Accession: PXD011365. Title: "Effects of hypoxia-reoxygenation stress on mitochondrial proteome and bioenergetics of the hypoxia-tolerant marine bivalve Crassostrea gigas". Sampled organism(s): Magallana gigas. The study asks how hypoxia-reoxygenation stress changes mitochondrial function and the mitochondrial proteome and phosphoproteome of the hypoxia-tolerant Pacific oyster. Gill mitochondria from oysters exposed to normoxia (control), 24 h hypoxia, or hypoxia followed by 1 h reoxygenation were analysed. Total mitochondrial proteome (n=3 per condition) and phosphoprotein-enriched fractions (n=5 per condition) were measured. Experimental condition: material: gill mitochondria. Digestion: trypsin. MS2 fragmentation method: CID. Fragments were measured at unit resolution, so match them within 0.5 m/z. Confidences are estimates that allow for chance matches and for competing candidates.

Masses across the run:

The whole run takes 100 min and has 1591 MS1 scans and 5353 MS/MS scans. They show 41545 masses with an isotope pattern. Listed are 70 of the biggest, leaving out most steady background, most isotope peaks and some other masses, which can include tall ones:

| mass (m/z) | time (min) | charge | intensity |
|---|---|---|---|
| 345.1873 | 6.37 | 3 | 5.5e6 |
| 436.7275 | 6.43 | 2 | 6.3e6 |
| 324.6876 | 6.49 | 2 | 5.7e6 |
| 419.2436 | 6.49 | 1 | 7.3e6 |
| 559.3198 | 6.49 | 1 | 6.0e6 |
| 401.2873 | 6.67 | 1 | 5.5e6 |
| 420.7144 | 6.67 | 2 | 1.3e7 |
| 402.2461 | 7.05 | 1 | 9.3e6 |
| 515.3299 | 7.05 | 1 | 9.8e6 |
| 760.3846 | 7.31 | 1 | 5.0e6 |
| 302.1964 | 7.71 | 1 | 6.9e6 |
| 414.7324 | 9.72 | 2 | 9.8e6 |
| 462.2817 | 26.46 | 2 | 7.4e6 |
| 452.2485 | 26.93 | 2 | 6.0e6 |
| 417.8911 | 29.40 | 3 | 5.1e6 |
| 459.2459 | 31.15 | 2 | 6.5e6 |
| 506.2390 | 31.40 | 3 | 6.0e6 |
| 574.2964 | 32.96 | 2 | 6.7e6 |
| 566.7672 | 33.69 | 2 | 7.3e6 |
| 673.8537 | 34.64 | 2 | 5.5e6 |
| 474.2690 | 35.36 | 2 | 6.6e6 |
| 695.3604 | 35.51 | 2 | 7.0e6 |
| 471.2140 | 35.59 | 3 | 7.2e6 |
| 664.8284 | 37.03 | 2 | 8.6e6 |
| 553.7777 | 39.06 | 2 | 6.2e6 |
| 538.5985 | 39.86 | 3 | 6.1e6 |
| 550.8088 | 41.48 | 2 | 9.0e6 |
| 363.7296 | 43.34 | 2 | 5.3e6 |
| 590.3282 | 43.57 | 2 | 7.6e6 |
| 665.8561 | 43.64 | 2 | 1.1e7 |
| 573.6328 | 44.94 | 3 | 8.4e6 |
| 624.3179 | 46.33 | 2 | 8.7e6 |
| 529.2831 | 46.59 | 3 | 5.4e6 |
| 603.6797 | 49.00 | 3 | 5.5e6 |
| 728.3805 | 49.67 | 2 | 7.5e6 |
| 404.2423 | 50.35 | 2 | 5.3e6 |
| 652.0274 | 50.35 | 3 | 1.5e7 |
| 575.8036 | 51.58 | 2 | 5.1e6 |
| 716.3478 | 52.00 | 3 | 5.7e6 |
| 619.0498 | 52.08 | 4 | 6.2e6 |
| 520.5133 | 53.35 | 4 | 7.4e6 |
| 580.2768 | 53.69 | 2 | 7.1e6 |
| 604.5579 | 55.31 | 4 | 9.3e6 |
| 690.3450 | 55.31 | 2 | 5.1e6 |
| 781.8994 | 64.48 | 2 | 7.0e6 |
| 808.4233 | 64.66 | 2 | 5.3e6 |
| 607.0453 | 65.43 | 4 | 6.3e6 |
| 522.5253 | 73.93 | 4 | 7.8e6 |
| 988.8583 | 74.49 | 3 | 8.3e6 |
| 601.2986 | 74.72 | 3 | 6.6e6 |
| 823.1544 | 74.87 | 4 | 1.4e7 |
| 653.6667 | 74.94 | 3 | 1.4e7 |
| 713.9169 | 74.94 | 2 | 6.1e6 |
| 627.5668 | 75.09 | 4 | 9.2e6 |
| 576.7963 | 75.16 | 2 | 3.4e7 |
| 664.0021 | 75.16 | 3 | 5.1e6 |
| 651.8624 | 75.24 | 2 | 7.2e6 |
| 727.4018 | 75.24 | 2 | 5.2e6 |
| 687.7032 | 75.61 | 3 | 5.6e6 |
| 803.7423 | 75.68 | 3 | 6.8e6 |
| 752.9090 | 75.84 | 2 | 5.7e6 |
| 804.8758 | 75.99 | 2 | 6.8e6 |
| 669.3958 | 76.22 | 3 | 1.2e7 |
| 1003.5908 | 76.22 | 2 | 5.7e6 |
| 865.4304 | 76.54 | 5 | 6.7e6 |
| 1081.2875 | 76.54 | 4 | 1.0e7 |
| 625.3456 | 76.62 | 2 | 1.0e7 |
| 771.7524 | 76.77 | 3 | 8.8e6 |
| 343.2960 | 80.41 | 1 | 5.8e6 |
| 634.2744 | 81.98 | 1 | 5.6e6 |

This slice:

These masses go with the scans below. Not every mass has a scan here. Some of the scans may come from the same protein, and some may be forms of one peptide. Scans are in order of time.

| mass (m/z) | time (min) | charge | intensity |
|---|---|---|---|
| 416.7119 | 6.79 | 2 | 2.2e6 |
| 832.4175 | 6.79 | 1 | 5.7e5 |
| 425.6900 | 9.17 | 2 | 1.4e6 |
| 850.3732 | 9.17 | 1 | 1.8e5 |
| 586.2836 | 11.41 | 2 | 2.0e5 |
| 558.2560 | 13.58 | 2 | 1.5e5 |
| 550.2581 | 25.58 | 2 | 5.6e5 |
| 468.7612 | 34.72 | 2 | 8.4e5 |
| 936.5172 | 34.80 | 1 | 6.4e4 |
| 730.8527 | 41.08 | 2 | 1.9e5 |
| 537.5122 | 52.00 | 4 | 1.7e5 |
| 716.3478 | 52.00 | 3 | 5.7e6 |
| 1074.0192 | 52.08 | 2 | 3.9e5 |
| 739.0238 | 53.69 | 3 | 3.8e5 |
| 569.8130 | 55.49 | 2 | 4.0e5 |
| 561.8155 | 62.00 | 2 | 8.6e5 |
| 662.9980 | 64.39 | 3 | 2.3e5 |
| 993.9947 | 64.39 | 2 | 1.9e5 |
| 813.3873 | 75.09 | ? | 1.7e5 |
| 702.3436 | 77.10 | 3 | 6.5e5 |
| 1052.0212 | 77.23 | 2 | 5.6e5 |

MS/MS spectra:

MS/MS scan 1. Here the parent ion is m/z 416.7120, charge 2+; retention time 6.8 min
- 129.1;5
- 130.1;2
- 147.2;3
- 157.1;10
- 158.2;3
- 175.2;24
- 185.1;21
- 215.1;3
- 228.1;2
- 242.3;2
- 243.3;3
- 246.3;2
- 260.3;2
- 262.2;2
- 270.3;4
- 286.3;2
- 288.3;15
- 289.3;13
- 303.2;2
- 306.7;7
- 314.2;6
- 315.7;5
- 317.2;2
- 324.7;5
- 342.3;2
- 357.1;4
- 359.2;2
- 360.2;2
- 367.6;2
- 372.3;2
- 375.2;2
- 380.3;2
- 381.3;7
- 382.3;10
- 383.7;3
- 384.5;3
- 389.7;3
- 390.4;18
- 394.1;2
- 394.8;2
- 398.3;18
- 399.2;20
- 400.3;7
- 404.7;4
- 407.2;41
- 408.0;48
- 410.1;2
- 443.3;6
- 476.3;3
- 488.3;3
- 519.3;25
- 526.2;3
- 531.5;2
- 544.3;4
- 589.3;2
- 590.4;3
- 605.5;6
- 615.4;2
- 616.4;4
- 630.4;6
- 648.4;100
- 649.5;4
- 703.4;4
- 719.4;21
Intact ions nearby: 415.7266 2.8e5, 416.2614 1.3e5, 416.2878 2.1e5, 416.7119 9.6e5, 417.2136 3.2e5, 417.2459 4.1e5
Matched peaks: {"y1 +R": 175.2, "y3 +GG": 289.3, "y4 +T": 390.4, "y5 +E": 519.3, "y6 +E": 648.4, "y6 2+": 324.7, "y7 +A": 719.4, "y7 2+": 360.2, "b2 +IA": 185.1, "b3 +E": 314.2, "b4 +E": 443.3, "b5 +T": 544.3, "b5-H2O": 526.2, "y1-H2O or a2": 157.1, "precursor-H2O 2+": 408.0, "y6 iso1": 649.5}
Putative IDs:
1) IAEETGGR 0.99

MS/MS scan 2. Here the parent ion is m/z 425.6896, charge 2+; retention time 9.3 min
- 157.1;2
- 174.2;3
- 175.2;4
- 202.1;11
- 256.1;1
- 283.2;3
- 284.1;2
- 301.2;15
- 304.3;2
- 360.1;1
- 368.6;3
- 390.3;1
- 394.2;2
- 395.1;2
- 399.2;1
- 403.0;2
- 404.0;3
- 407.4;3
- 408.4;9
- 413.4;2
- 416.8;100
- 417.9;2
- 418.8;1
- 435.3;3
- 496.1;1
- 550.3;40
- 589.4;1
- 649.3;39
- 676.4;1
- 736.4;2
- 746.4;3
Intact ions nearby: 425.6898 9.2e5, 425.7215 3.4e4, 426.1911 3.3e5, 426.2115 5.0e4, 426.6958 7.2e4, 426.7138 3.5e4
Matched peaks: {"y1 +R": 175.2, "y2 +E": 304.3, "y3 +M": 435.3, "y4 +D": 550.3, "y5 +V": 649.3, "y6 +S": 736.4, "b2 +NS": 202.1, "b3 +V": 301.2, "b6 +DME": 676.4, "b3-H2O": 283.2, "a2": 174.2, "precursor-H2O 2+": 416.8}
Putative IDs:
1) NSVDMER 0.99

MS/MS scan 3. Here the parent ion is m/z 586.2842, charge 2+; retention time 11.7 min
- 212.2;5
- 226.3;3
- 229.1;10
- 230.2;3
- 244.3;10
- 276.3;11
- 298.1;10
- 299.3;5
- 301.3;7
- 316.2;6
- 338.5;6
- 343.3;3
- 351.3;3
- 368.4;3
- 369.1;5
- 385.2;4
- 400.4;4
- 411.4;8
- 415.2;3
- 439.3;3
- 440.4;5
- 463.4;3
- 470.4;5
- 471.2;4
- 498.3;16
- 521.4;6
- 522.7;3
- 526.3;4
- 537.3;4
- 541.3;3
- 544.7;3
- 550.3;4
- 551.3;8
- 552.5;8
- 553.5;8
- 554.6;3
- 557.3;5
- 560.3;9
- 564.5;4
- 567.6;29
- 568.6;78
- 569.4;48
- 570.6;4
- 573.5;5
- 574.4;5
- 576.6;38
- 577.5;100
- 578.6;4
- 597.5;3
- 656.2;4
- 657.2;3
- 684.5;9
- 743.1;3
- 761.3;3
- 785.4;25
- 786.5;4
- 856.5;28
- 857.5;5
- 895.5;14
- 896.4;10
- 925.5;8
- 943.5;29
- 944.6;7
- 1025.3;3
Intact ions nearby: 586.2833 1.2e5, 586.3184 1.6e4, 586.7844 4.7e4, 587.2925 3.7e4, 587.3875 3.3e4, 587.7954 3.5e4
Matched peaks: {"y3 +YTK": 411.4, "y4 +S": 498.3, "y6 +SV": 684.5, "y7 +T": 785.4, "y8 +A": 856.5, "y9 +S": 943.5, "b2 +NN": 229.1, "b3 +S": 316.2, "b8": 761.3, "y9-H2O": 925.5, "b2-NH3": 212.2, "b3-H2O": 298.1, "b4-H2O": 369.1, "b6-H2O": 557.3, "b7-H2O": 656.2, "precursor-H2O 2+": 577.5, "y7 iso1": 786.5, "y8 iso1": 857.5, "y9 iso1": 944.6}
Putative IDs:
1) NNSATSVSYTK 0.99

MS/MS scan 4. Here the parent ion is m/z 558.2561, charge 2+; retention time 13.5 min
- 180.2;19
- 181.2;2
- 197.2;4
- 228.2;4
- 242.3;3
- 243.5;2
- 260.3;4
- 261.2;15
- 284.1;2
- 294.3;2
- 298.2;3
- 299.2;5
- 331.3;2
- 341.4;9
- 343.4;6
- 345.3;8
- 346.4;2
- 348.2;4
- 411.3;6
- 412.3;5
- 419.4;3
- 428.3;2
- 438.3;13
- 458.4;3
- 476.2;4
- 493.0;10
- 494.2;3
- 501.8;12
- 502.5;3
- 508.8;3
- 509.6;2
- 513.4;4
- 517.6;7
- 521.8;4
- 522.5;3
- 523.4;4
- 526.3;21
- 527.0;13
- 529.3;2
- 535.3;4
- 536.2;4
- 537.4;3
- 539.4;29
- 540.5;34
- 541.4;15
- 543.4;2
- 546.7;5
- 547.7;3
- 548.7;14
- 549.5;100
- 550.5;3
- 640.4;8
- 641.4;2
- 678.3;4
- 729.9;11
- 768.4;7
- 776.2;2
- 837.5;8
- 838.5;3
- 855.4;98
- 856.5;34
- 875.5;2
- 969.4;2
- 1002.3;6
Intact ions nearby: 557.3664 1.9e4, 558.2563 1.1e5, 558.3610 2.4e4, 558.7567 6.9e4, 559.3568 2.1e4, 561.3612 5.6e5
Matched peaks: {"y2 +FK": 294.3, "y4 +GS": 438.3, "y6 +SD": 640.4, "y7 +Q": 768.4, "y8 +S": 855.4, "y9 2+ +M[+15.9949]": 501.8, "b2 +IM[+15.9949]": 261.2, "b3 +S": 348.2, "b4 +Q": 476.2, "b6 +SD": 678.3, "y8-H2O": 837.5, "y9-H2O 2+": 493.0, "precursor-H2O 2+": 549.5, "y6 iso1": 641.4, "y8 iso1": 856.5}
Putative IDs:
1) IM[+15.9949]SQSDGSFK 0.99

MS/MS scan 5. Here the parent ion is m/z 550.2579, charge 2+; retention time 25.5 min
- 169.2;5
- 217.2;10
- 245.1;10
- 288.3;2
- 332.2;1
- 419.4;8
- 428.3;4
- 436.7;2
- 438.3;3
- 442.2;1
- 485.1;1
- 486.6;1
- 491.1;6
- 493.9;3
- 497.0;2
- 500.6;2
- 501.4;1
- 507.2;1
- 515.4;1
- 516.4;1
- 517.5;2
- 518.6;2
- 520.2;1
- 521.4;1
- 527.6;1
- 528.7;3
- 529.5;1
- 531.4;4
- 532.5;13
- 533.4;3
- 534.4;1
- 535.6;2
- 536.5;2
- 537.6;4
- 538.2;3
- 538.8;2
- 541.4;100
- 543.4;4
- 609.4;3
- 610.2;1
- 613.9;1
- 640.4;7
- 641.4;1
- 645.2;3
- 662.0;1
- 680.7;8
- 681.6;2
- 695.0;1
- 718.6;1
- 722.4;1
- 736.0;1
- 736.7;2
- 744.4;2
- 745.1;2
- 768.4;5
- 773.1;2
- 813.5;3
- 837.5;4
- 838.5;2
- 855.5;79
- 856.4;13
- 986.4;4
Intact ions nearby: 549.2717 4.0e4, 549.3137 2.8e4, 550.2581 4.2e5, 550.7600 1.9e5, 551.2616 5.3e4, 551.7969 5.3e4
Relative to scan 4, this peptide measures about 16.00 Da lighter. The peaks in common include scan 4's y4, y6, y7 and y8. Shifted by that mass, divided by the ion's charge: that scan's b2 to 245.1, y9 2+ to 493.9.
Matched peaks: {"y4": 438.3, "y6 +SD": 640.4, "y7 +Q": 768.4, "y8 +S": 855.5, "y8 2+": 428.3, "y9 +M": 986.4, "y9 2+": 493.9, "b2 +IM": 245.1, "y8-H2O": 837.5, "y8-H2O 2+": 419.4, "a2": 217.2, "precursor-H2O 2+": 541.4, "y6 iso1": 641.4, "y8-H2O iso1": 838.5, "y8 iso1": 856.4}
Putative IDs:
1) IMSQSDGSFK 0.98

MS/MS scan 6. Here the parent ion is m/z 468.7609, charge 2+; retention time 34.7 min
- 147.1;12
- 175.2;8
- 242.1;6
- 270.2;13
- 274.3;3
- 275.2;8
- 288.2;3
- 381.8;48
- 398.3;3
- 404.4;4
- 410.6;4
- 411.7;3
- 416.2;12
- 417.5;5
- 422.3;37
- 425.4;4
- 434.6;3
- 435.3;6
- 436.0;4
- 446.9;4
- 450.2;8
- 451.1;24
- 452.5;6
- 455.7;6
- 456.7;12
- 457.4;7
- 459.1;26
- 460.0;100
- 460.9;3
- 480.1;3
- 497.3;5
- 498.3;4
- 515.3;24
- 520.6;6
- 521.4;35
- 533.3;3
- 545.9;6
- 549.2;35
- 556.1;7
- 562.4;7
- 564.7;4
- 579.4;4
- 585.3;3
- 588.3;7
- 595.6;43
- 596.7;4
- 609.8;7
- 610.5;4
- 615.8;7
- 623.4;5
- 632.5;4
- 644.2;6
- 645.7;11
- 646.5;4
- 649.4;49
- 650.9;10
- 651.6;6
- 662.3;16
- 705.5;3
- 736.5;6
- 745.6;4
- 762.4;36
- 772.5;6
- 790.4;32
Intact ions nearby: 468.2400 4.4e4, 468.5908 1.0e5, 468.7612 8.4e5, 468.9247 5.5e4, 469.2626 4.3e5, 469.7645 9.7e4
Matched peaks: {"y2 +QK": 275.2, "y3 +F": 422.3, "y4 +V": 521.4, "y5 +Q": 649.4, "y6 +L": 762.4, "y6 2+": 381.8, "b2 +SS": 175.2, "b3 +L": 288.2, "b4 +Q": 416.2, "b5 +V": 515.3, "b6 +F": 662.3, "b7 +Q": 790.4, "y5-NH3": 632.5, "b3-H2O": 270.2, "b4-H2O": 398.3, "b5-H2O": 497.3, "b7-H2O": 772.5, "a2 or y1": 147.1, "precursor-H2O 2+": 460.0}
Putative IDs:
1) SSLQVFQK 0.99

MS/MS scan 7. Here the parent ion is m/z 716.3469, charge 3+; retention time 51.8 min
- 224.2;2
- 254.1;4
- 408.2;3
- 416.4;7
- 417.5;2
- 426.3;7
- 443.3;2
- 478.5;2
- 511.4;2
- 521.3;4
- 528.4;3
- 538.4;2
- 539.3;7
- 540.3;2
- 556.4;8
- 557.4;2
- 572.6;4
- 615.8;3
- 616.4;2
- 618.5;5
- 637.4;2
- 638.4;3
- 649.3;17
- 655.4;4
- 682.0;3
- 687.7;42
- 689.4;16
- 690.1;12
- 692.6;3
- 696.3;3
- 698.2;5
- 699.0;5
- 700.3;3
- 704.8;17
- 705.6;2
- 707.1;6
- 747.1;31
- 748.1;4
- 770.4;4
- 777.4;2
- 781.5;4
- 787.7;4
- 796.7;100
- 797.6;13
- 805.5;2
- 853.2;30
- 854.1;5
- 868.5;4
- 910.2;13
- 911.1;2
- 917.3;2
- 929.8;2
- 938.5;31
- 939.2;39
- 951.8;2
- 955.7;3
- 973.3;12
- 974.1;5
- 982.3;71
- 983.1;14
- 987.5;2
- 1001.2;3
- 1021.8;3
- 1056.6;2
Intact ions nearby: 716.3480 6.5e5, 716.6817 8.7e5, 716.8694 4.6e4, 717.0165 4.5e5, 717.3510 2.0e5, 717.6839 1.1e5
Matched peaks: {"y3 +LRK": 416.4, "y5 +SD": 618.5, "y6 +Y": 781.5, "y7 +S": 868.5, "y8 +S": 955.7, "y9 +T": 1056.6, "y10 2+ +S": 572.6, "y12 2+ +FS": 689.4, "y13 2+ +D": 747.1, "y14 2+ +V": 796.7, "y15 2+ +I": 853.2, "y16 2+ +N": 910.2, "y17 2+ +G": 938.5, "y18 2+ +S": 982.3, "y19 3+ +P": 687.7, "b5": 443.3, "b6 +I": 556.4, "b7 +V": 655.4, "b8 +D": 770.4, "b19 2+": 1001.2, "y18-H2O 2+": 973.3, "y18-H2O 3+": 649.3, "b5-NH3": 426.3, "b6-H2O": 538.4, "b6-NH3": 539.3, "y3 iso1": 417.5, "b6-NH3 iso1": 540.3, "b6 iso1": 557.4}
Putative IDs:
1) SPSGNIVDFSSTSSYSDLRK 0.99

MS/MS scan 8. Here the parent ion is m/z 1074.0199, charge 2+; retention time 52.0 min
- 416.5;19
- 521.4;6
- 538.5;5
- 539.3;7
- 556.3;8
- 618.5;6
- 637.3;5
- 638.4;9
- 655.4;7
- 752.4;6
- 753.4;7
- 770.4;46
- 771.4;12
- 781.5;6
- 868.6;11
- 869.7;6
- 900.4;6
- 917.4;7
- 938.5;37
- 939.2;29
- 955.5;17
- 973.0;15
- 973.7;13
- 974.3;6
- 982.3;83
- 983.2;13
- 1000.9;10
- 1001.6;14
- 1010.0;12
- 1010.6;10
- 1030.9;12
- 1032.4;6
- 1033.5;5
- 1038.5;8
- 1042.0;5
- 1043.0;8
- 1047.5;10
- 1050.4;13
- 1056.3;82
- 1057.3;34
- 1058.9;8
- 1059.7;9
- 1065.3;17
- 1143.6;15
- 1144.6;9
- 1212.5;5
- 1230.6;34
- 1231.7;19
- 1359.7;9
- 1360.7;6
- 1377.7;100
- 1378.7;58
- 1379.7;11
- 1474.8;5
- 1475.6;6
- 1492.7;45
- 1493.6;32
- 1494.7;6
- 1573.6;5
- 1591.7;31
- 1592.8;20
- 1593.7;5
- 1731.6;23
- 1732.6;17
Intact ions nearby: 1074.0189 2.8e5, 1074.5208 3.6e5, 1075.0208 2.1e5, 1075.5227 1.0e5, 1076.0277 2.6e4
The same neutral mass as scan 7, in a different charge state and at about the same time. The peaks in common include scan 7's b7, b8, y3, y5, y6, y7, y8 and y18 2+.
Matched peaks: {"y3 +LRK": 416.5, "y5 +SD": 618.5, "y6 +Y": 781.5, "y7 +S": 868.6, "y8 +S": 955.5, "y10 +ST": 1143.6, "y11 +S": 1230.6, "y12 +F": 1377.7, "y13 +D": 1492.7, "y14 +V": 1591.7, "y18 2+": 982.3, "b6": 556.3, "b7 +V": 655.4, "b8 +D": 770.4, "b9 +F": 917.4, "b17": 1731.6, "y9-H2O": 1038.5, "y11-H2O": 1212.5, "y12-H2O": 1359.7, "y13-H2O": 1474.8, "y13-NH3": 1475.6, "y14-H2O": 1573.6, "y18-H2O 2+": 973.0, "b6-NH3": 539.3, "b7-H2O": 637.3, "b7-NH3": 638.4, "b8-H2O": 752.4, "b8-NH3": 753.4, "b9-NH3": 900.4, "y17 2+ or y8-NH3": 938.5, "precursor-H2O 2+": 1065.3, "b8 iso1": 771.4, "y7 iso1": 869.7, "y10 iso1": 1144.6, "y11 iso1": 1231.7, "y12 iso1": 1378.7, "y13 iso1": 1493.6, "y14 iso1": 1592.8, "b17 iso1": 1732.6}
Putative IDs:
1) SPSGNIVDFSSTSSYSDLRK 0.99

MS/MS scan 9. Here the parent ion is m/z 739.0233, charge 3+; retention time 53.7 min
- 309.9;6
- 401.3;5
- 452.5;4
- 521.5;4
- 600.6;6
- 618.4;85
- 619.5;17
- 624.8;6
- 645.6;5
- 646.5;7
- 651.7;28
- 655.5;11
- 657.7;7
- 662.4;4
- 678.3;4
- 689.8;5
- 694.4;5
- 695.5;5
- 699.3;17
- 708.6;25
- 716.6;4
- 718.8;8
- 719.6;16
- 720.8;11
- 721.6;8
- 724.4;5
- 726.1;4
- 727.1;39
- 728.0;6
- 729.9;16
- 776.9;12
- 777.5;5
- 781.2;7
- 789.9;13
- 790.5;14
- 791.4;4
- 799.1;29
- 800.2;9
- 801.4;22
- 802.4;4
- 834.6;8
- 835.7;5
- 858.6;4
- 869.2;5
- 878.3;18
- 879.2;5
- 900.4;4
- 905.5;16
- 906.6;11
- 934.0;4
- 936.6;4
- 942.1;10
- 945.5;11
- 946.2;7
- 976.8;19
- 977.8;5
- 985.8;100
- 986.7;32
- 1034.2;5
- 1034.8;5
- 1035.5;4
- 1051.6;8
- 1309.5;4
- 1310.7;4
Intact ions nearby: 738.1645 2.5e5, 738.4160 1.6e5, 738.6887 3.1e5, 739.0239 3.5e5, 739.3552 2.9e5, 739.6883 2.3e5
Matched peaks: {"y5": 521.5, "y6 +P": 618.4, "y6 2+": 309.9, "y8 +WT": 905.5, "y14 2+": 776.9, "y15 2+ +D": 834.6, "y16 2+ +S": 878.3, "y18 2+ +SQ": 985.8, "b6": 662.4, "b12": 1309.5, "b12 2+": 655.5, "b14 2+ +WT": 799.1, "y18-H2O 2+": 976.8, "b14-H2O 2+": 789.9, "y7 or b7": 719.6, "y6 iso1": 619.5, "y8 iso1": 906.6, "b12 iso1": 1310.7}
Putative IDs:
1) IMSQSDGSFKVEWTPTSTGR via the M+1 peak 0.98

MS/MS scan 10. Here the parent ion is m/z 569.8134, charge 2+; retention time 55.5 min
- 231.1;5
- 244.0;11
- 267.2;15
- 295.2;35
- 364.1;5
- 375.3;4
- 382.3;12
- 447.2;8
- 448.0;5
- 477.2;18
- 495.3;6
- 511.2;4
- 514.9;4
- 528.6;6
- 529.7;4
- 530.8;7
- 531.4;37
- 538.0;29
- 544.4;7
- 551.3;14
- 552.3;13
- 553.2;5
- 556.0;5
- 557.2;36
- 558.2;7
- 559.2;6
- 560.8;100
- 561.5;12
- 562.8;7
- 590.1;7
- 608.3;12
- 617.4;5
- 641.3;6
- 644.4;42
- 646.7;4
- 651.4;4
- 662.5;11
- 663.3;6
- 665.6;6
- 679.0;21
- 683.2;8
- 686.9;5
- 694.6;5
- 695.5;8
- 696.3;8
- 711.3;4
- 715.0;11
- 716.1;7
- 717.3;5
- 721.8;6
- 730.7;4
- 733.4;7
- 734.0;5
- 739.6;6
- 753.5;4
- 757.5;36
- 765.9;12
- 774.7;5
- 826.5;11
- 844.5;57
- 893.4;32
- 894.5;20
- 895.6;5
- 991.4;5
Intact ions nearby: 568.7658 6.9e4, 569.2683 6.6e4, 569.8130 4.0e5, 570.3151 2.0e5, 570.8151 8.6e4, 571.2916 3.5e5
Matched peaks: {"y5": 531.4, "y6 +L": 644.4, "y7 +I": 757.5, "y8 +S": 844.5, "b2 +M[+15.9949]F": 295.2, "b3 +S": 382.3, "b4 +I": 495.3, "b5 +L": 608.3, "b8 +PTS": 893.4, "y7-H2O": 739.6, "y8-H2O": 826.5, "b3-H2O": 364.1, "b4-H2O": 477.2, "a2": 267.2, "precursor-H2O 2+": 560.8, "b8 iso1": 894.5}
Putative IDs:
1) M[+15.9949]FSILPTSVK 0.99

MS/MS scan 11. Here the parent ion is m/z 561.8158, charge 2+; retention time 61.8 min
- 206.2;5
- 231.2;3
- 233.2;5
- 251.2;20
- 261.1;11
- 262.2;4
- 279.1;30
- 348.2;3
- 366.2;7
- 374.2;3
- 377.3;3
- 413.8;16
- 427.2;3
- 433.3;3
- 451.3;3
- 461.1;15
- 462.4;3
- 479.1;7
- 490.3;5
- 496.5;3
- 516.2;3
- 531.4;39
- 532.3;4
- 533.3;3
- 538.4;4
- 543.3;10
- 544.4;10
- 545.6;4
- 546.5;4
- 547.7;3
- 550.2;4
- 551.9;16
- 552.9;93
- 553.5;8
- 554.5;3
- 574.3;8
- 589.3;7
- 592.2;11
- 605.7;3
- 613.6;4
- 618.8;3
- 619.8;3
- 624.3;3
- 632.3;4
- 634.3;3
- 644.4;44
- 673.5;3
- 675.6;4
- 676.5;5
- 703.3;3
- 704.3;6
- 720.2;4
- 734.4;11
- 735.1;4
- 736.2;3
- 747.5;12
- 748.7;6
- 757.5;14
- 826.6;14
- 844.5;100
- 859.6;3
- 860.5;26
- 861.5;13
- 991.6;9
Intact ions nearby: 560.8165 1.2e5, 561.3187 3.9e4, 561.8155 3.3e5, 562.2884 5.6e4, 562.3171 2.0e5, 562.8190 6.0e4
Relative to scan 10, this peptide measures about 16.00 Da lighter. Shared peaks include that scan's y5, y6, y7 and y8. Shifted by that mass: that scan's b2 to 279.1, b3 to 366.2, b5 to 592.2.
Matched peaks: {"y5": 531.4, "y6 +L": 644.4, "y7 +I": 757.5, "y8 +S": 844.5, "y9 +F": 991.6, "b2 +MF": 279.1, "b3 +S": 366.2, "b5 +IL": 592.2, "y8-H2O": 826.6, "y8-H2O 2+": 413.8, "b2-H2O": 261.1, "b3-H2O": 348.2, "b4-H2O": 461.1, "b5-H2O": 574.3, "a2": 251.2, "a4": 451.3, "precursor-H2O 2+": 552.9, "y5 iso1": 532.3}
Putative IDs:
1) MFSILPTSVK 0.99

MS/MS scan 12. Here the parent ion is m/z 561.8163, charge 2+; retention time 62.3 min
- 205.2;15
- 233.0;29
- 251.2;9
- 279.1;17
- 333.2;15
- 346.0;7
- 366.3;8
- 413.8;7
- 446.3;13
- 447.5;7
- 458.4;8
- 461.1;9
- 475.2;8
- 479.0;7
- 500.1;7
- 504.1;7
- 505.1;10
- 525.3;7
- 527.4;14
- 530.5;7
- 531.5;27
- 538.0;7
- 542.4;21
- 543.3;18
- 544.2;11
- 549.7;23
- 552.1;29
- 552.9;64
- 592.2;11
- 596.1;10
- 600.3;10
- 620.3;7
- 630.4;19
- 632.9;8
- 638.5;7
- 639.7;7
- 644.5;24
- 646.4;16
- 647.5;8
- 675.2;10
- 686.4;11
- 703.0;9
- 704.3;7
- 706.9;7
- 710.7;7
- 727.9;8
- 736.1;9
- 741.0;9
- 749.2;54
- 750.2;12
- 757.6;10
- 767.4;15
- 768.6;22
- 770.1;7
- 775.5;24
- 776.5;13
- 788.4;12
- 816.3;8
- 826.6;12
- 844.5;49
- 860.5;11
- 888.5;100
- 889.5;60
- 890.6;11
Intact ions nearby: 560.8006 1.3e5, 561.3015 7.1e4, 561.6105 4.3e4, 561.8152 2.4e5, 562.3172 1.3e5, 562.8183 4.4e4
The same precursor as scan 11. Shared peaks include that scan's b2, b3, y6, y7 and y8.
Matched peaks: {"y3 +SVK": 333.2, "y6 +LPT": 644.5, "y7 +I": 757.6, "y8 +S": 844.5, "b2 +MF": 279.1, "b3 +S": 366.3, "y8-H2O 2+": 413.8, "precursor-H2O 2+": 552.9}
Putative IDs:
1) MFSILPTSVK 0.99

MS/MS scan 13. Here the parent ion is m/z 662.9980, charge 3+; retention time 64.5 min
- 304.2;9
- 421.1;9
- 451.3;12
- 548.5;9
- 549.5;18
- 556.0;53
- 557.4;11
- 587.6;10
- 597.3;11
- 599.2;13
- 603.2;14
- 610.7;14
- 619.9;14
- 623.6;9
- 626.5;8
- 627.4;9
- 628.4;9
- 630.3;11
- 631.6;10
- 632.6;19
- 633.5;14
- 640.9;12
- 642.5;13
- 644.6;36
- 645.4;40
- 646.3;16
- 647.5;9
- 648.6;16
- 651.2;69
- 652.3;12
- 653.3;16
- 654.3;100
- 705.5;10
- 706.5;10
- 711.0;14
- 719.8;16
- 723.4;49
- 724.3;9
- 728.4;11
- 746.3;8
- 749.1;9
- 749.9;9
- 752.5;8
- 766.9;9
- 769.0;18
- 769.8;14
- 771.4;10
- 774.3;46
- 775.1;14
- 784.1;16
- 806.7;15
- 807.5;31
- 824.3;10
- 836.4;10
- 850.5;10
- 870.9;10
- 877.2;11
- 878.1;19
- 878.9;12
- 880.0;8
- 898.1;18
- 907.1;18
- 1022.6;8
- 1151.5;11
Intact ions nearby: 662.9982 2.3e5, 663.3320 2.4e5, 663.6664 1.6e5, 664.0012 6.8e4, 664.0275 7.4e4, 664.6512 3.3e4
Matched peaks: {"y3 +YLR": 451.3, "y6 +GNT": 723.4, "y7 +L": 836.4, "y11 2+": 619.9, "y14 2+ +QIS": 784.1, "b5": 549.5, "b10": 1022.6, "b11 +E": 1151.5, "b15 2+": 769.0, "b16 2+ +Y": 850.5, "y6-H2O": 705.5, "b3-H2O": 304.2, "b6-H2O": 644.6, "b6-NH3": 645.4, "y16 2+ or b17 2+": 907.1, "b6-NH3 iso1": 646.3, "y6 iso1": 724.3}
Putative IDs:
1) SSFVQISGTDELGNTYLR 0.99

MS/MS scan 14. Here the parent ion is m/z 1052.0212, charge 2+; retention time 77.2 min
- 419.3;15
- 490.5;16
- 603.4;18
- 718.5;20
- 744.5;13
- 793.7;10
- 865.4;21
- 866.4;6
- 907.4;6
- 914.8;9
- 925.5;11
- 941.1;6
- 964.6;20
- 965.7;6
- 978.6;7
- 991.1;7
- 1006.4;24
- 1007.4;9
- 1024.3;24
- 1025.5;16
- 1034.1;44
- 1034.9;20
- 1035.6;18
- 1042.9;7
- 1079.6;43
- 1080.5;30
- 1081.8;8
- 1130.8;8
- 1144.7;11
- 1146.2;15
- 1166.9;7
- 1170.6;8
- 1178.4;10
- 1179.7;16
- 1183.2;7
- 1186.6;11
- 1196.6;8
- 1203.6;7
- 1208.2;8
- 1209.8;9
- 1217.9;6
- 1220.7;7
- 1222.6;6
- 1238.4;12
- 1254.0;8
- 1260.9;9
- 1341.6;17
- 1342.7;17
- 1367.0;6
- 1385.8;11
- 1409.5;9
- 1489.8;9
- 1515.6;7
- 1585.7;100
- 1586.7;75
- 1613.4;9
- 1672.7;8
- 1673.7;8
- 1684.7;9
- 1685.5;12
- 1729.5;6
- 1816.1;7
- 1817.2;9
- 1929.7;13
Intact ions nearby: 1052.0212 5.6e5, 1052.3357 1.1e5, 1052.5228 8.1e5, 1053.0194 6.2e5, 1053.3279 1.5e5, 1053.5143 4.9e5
Matched peaks: {"y3 +MIR": 419.3, "y5 +LA": 603.4, "y6 +D": 718.5, "y7 +F": 865.4, "y8 +V": 964.6, "y9 +D": 1079.6, "y11 +YV": 1341.6, "y13 +PF": 1585.7, "y13 2+": 793.7, "y14 +S": 1672.7, "b8": 925.5, "b12": 1385.8, "b15 +DLA": 1684.7, "b7-H2O": 744.5, "b8-H2O": 907.4, "b9-H2O": 1006.4, "b11-H2O": 1220.7, "y4 or a5": 490.5, "precursor-H2O 2+": 1042.9, "y7 iso1": 866.4, "y8 iso1": 965.7, "b9-H2O iso1": 1007.4, "y9 iso1": 1080.5, "y11 iso1": 1342.7, "y13 iso1": 1586.7, "y14 iso1": 1673.7}
Putative IDs:
1) MIEGSPFYVDVFDLAMIR 0.99

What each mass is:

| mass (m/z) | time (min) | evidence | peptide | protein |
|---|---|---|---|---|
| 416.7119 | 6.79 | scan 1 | IAEETGGR | von Willebrand factor A domain-containing protein 7 (A0A8W8N557) |
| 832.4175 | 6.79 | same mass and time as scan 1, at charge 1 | IAEETGGR | von Willebrand factor A domain-containing protein 7 (A0A8W8N557) |
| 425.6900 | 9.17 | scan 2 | NSVDMER | Calponin-homology (CH) domain-containing protein (A0A8W8IQJ7) |
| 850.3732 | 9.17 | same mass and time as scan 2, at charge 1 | NSVDMER | Calponin-homology (CH) domain-containing protein (A0A8W8IQJ7) |
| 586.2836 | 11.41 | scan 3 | NNSATSVSYTK | von Willebrand factor A domain-containing protein 7 (A0A8W8N557) |
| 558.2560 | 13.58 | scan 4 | IM[+15.9949]SQSDGSFK | Calponin-homology (CH) domain-containing protein (A0A8W8IQJ7) |
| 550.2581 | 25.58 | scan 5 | IMSQSDGSFK | Calponin-homology (CH) domain-containing protein (A0A8W8IQJ7) |
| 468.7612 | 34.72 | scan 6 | SSLQVFQK | a variant or close relative of von Willebrand factor A domain-containing protein 7 (A0A8W8N557) |
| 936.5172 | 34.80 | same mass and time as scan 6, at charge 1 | SSLQVFQK | a variant or close relative of von Willebrand factor A domain-containing protein 7 (A0A8W8N557) |
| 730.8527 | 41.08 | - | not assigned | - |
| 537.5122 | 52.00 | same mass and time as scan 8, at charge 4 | SPSGNIVDFSSTSSYSDLRK | Calponin-homology (CH) domain-containing protein (A0A8W8IQJ7) |
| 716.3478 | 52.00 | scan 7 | SPSGNIVDFSSTSSYSDLRK | Calponin-homology (CH) domain-containing protein (A0A8W8IQJ7) |
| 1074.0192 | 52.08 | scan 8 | SPSGNIVDFSSTSSYSDLRK | Calponin-homology (CH) domain-containing protein (A0A8W8IQJ7) |
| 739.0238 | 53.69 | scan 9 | IMSQSDGSFKVEWTPTSTGR via the M+1 peak | Calponin-homology (CH) domain-containing protein (A0A8W8IQJ7) |
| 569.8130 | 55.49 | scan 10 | M[+15.9949]FSILPTSVK | von Willebrand factor A domain-containing protein 7 (A0A8W8N557) |
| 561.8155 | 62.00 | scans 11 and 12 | MFSILPTSVK | von Willebrand factor A domain-containing protein 7 (A0A8W8N557) |
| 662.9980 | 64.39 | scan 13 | SSFVQISGTDELGNTYLR | von Willebrand factor A domain-containing protein 7 (A0A8W8N557) |
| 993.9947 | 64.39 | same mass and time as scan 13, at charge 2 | SSFVQISGTDELGNTYLR | von Willebrand factor A domain-containing protein 7 (A0A8W8N557) |
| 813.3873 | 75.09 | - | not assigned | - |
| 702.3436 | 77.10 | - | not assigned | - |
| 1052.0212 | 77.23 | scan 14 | MIEGSPFYVDVFDLAMIR | Calponin-homology (CH) domain-containing protein (A0A8W8IQJ7) |

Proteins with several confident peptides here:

- Scans 1, 3, 6, 10, 11, 12 and 13: 5 peptides of von Willebrand factor A domain-containing protein 7 (A0A8W8N557, Magallana gigas) or of its close relatives.
- Scans 2, 4, 5, 7, 8, 9 and 14: 5 peptides of Calponin-homology (CH) domain-containing protein (A0A8W8IQJ7, Magallana gigas). These scans cover residues 932-938, 1402-1421, 1432-1449 and 1482-1501 of its 1542 residues.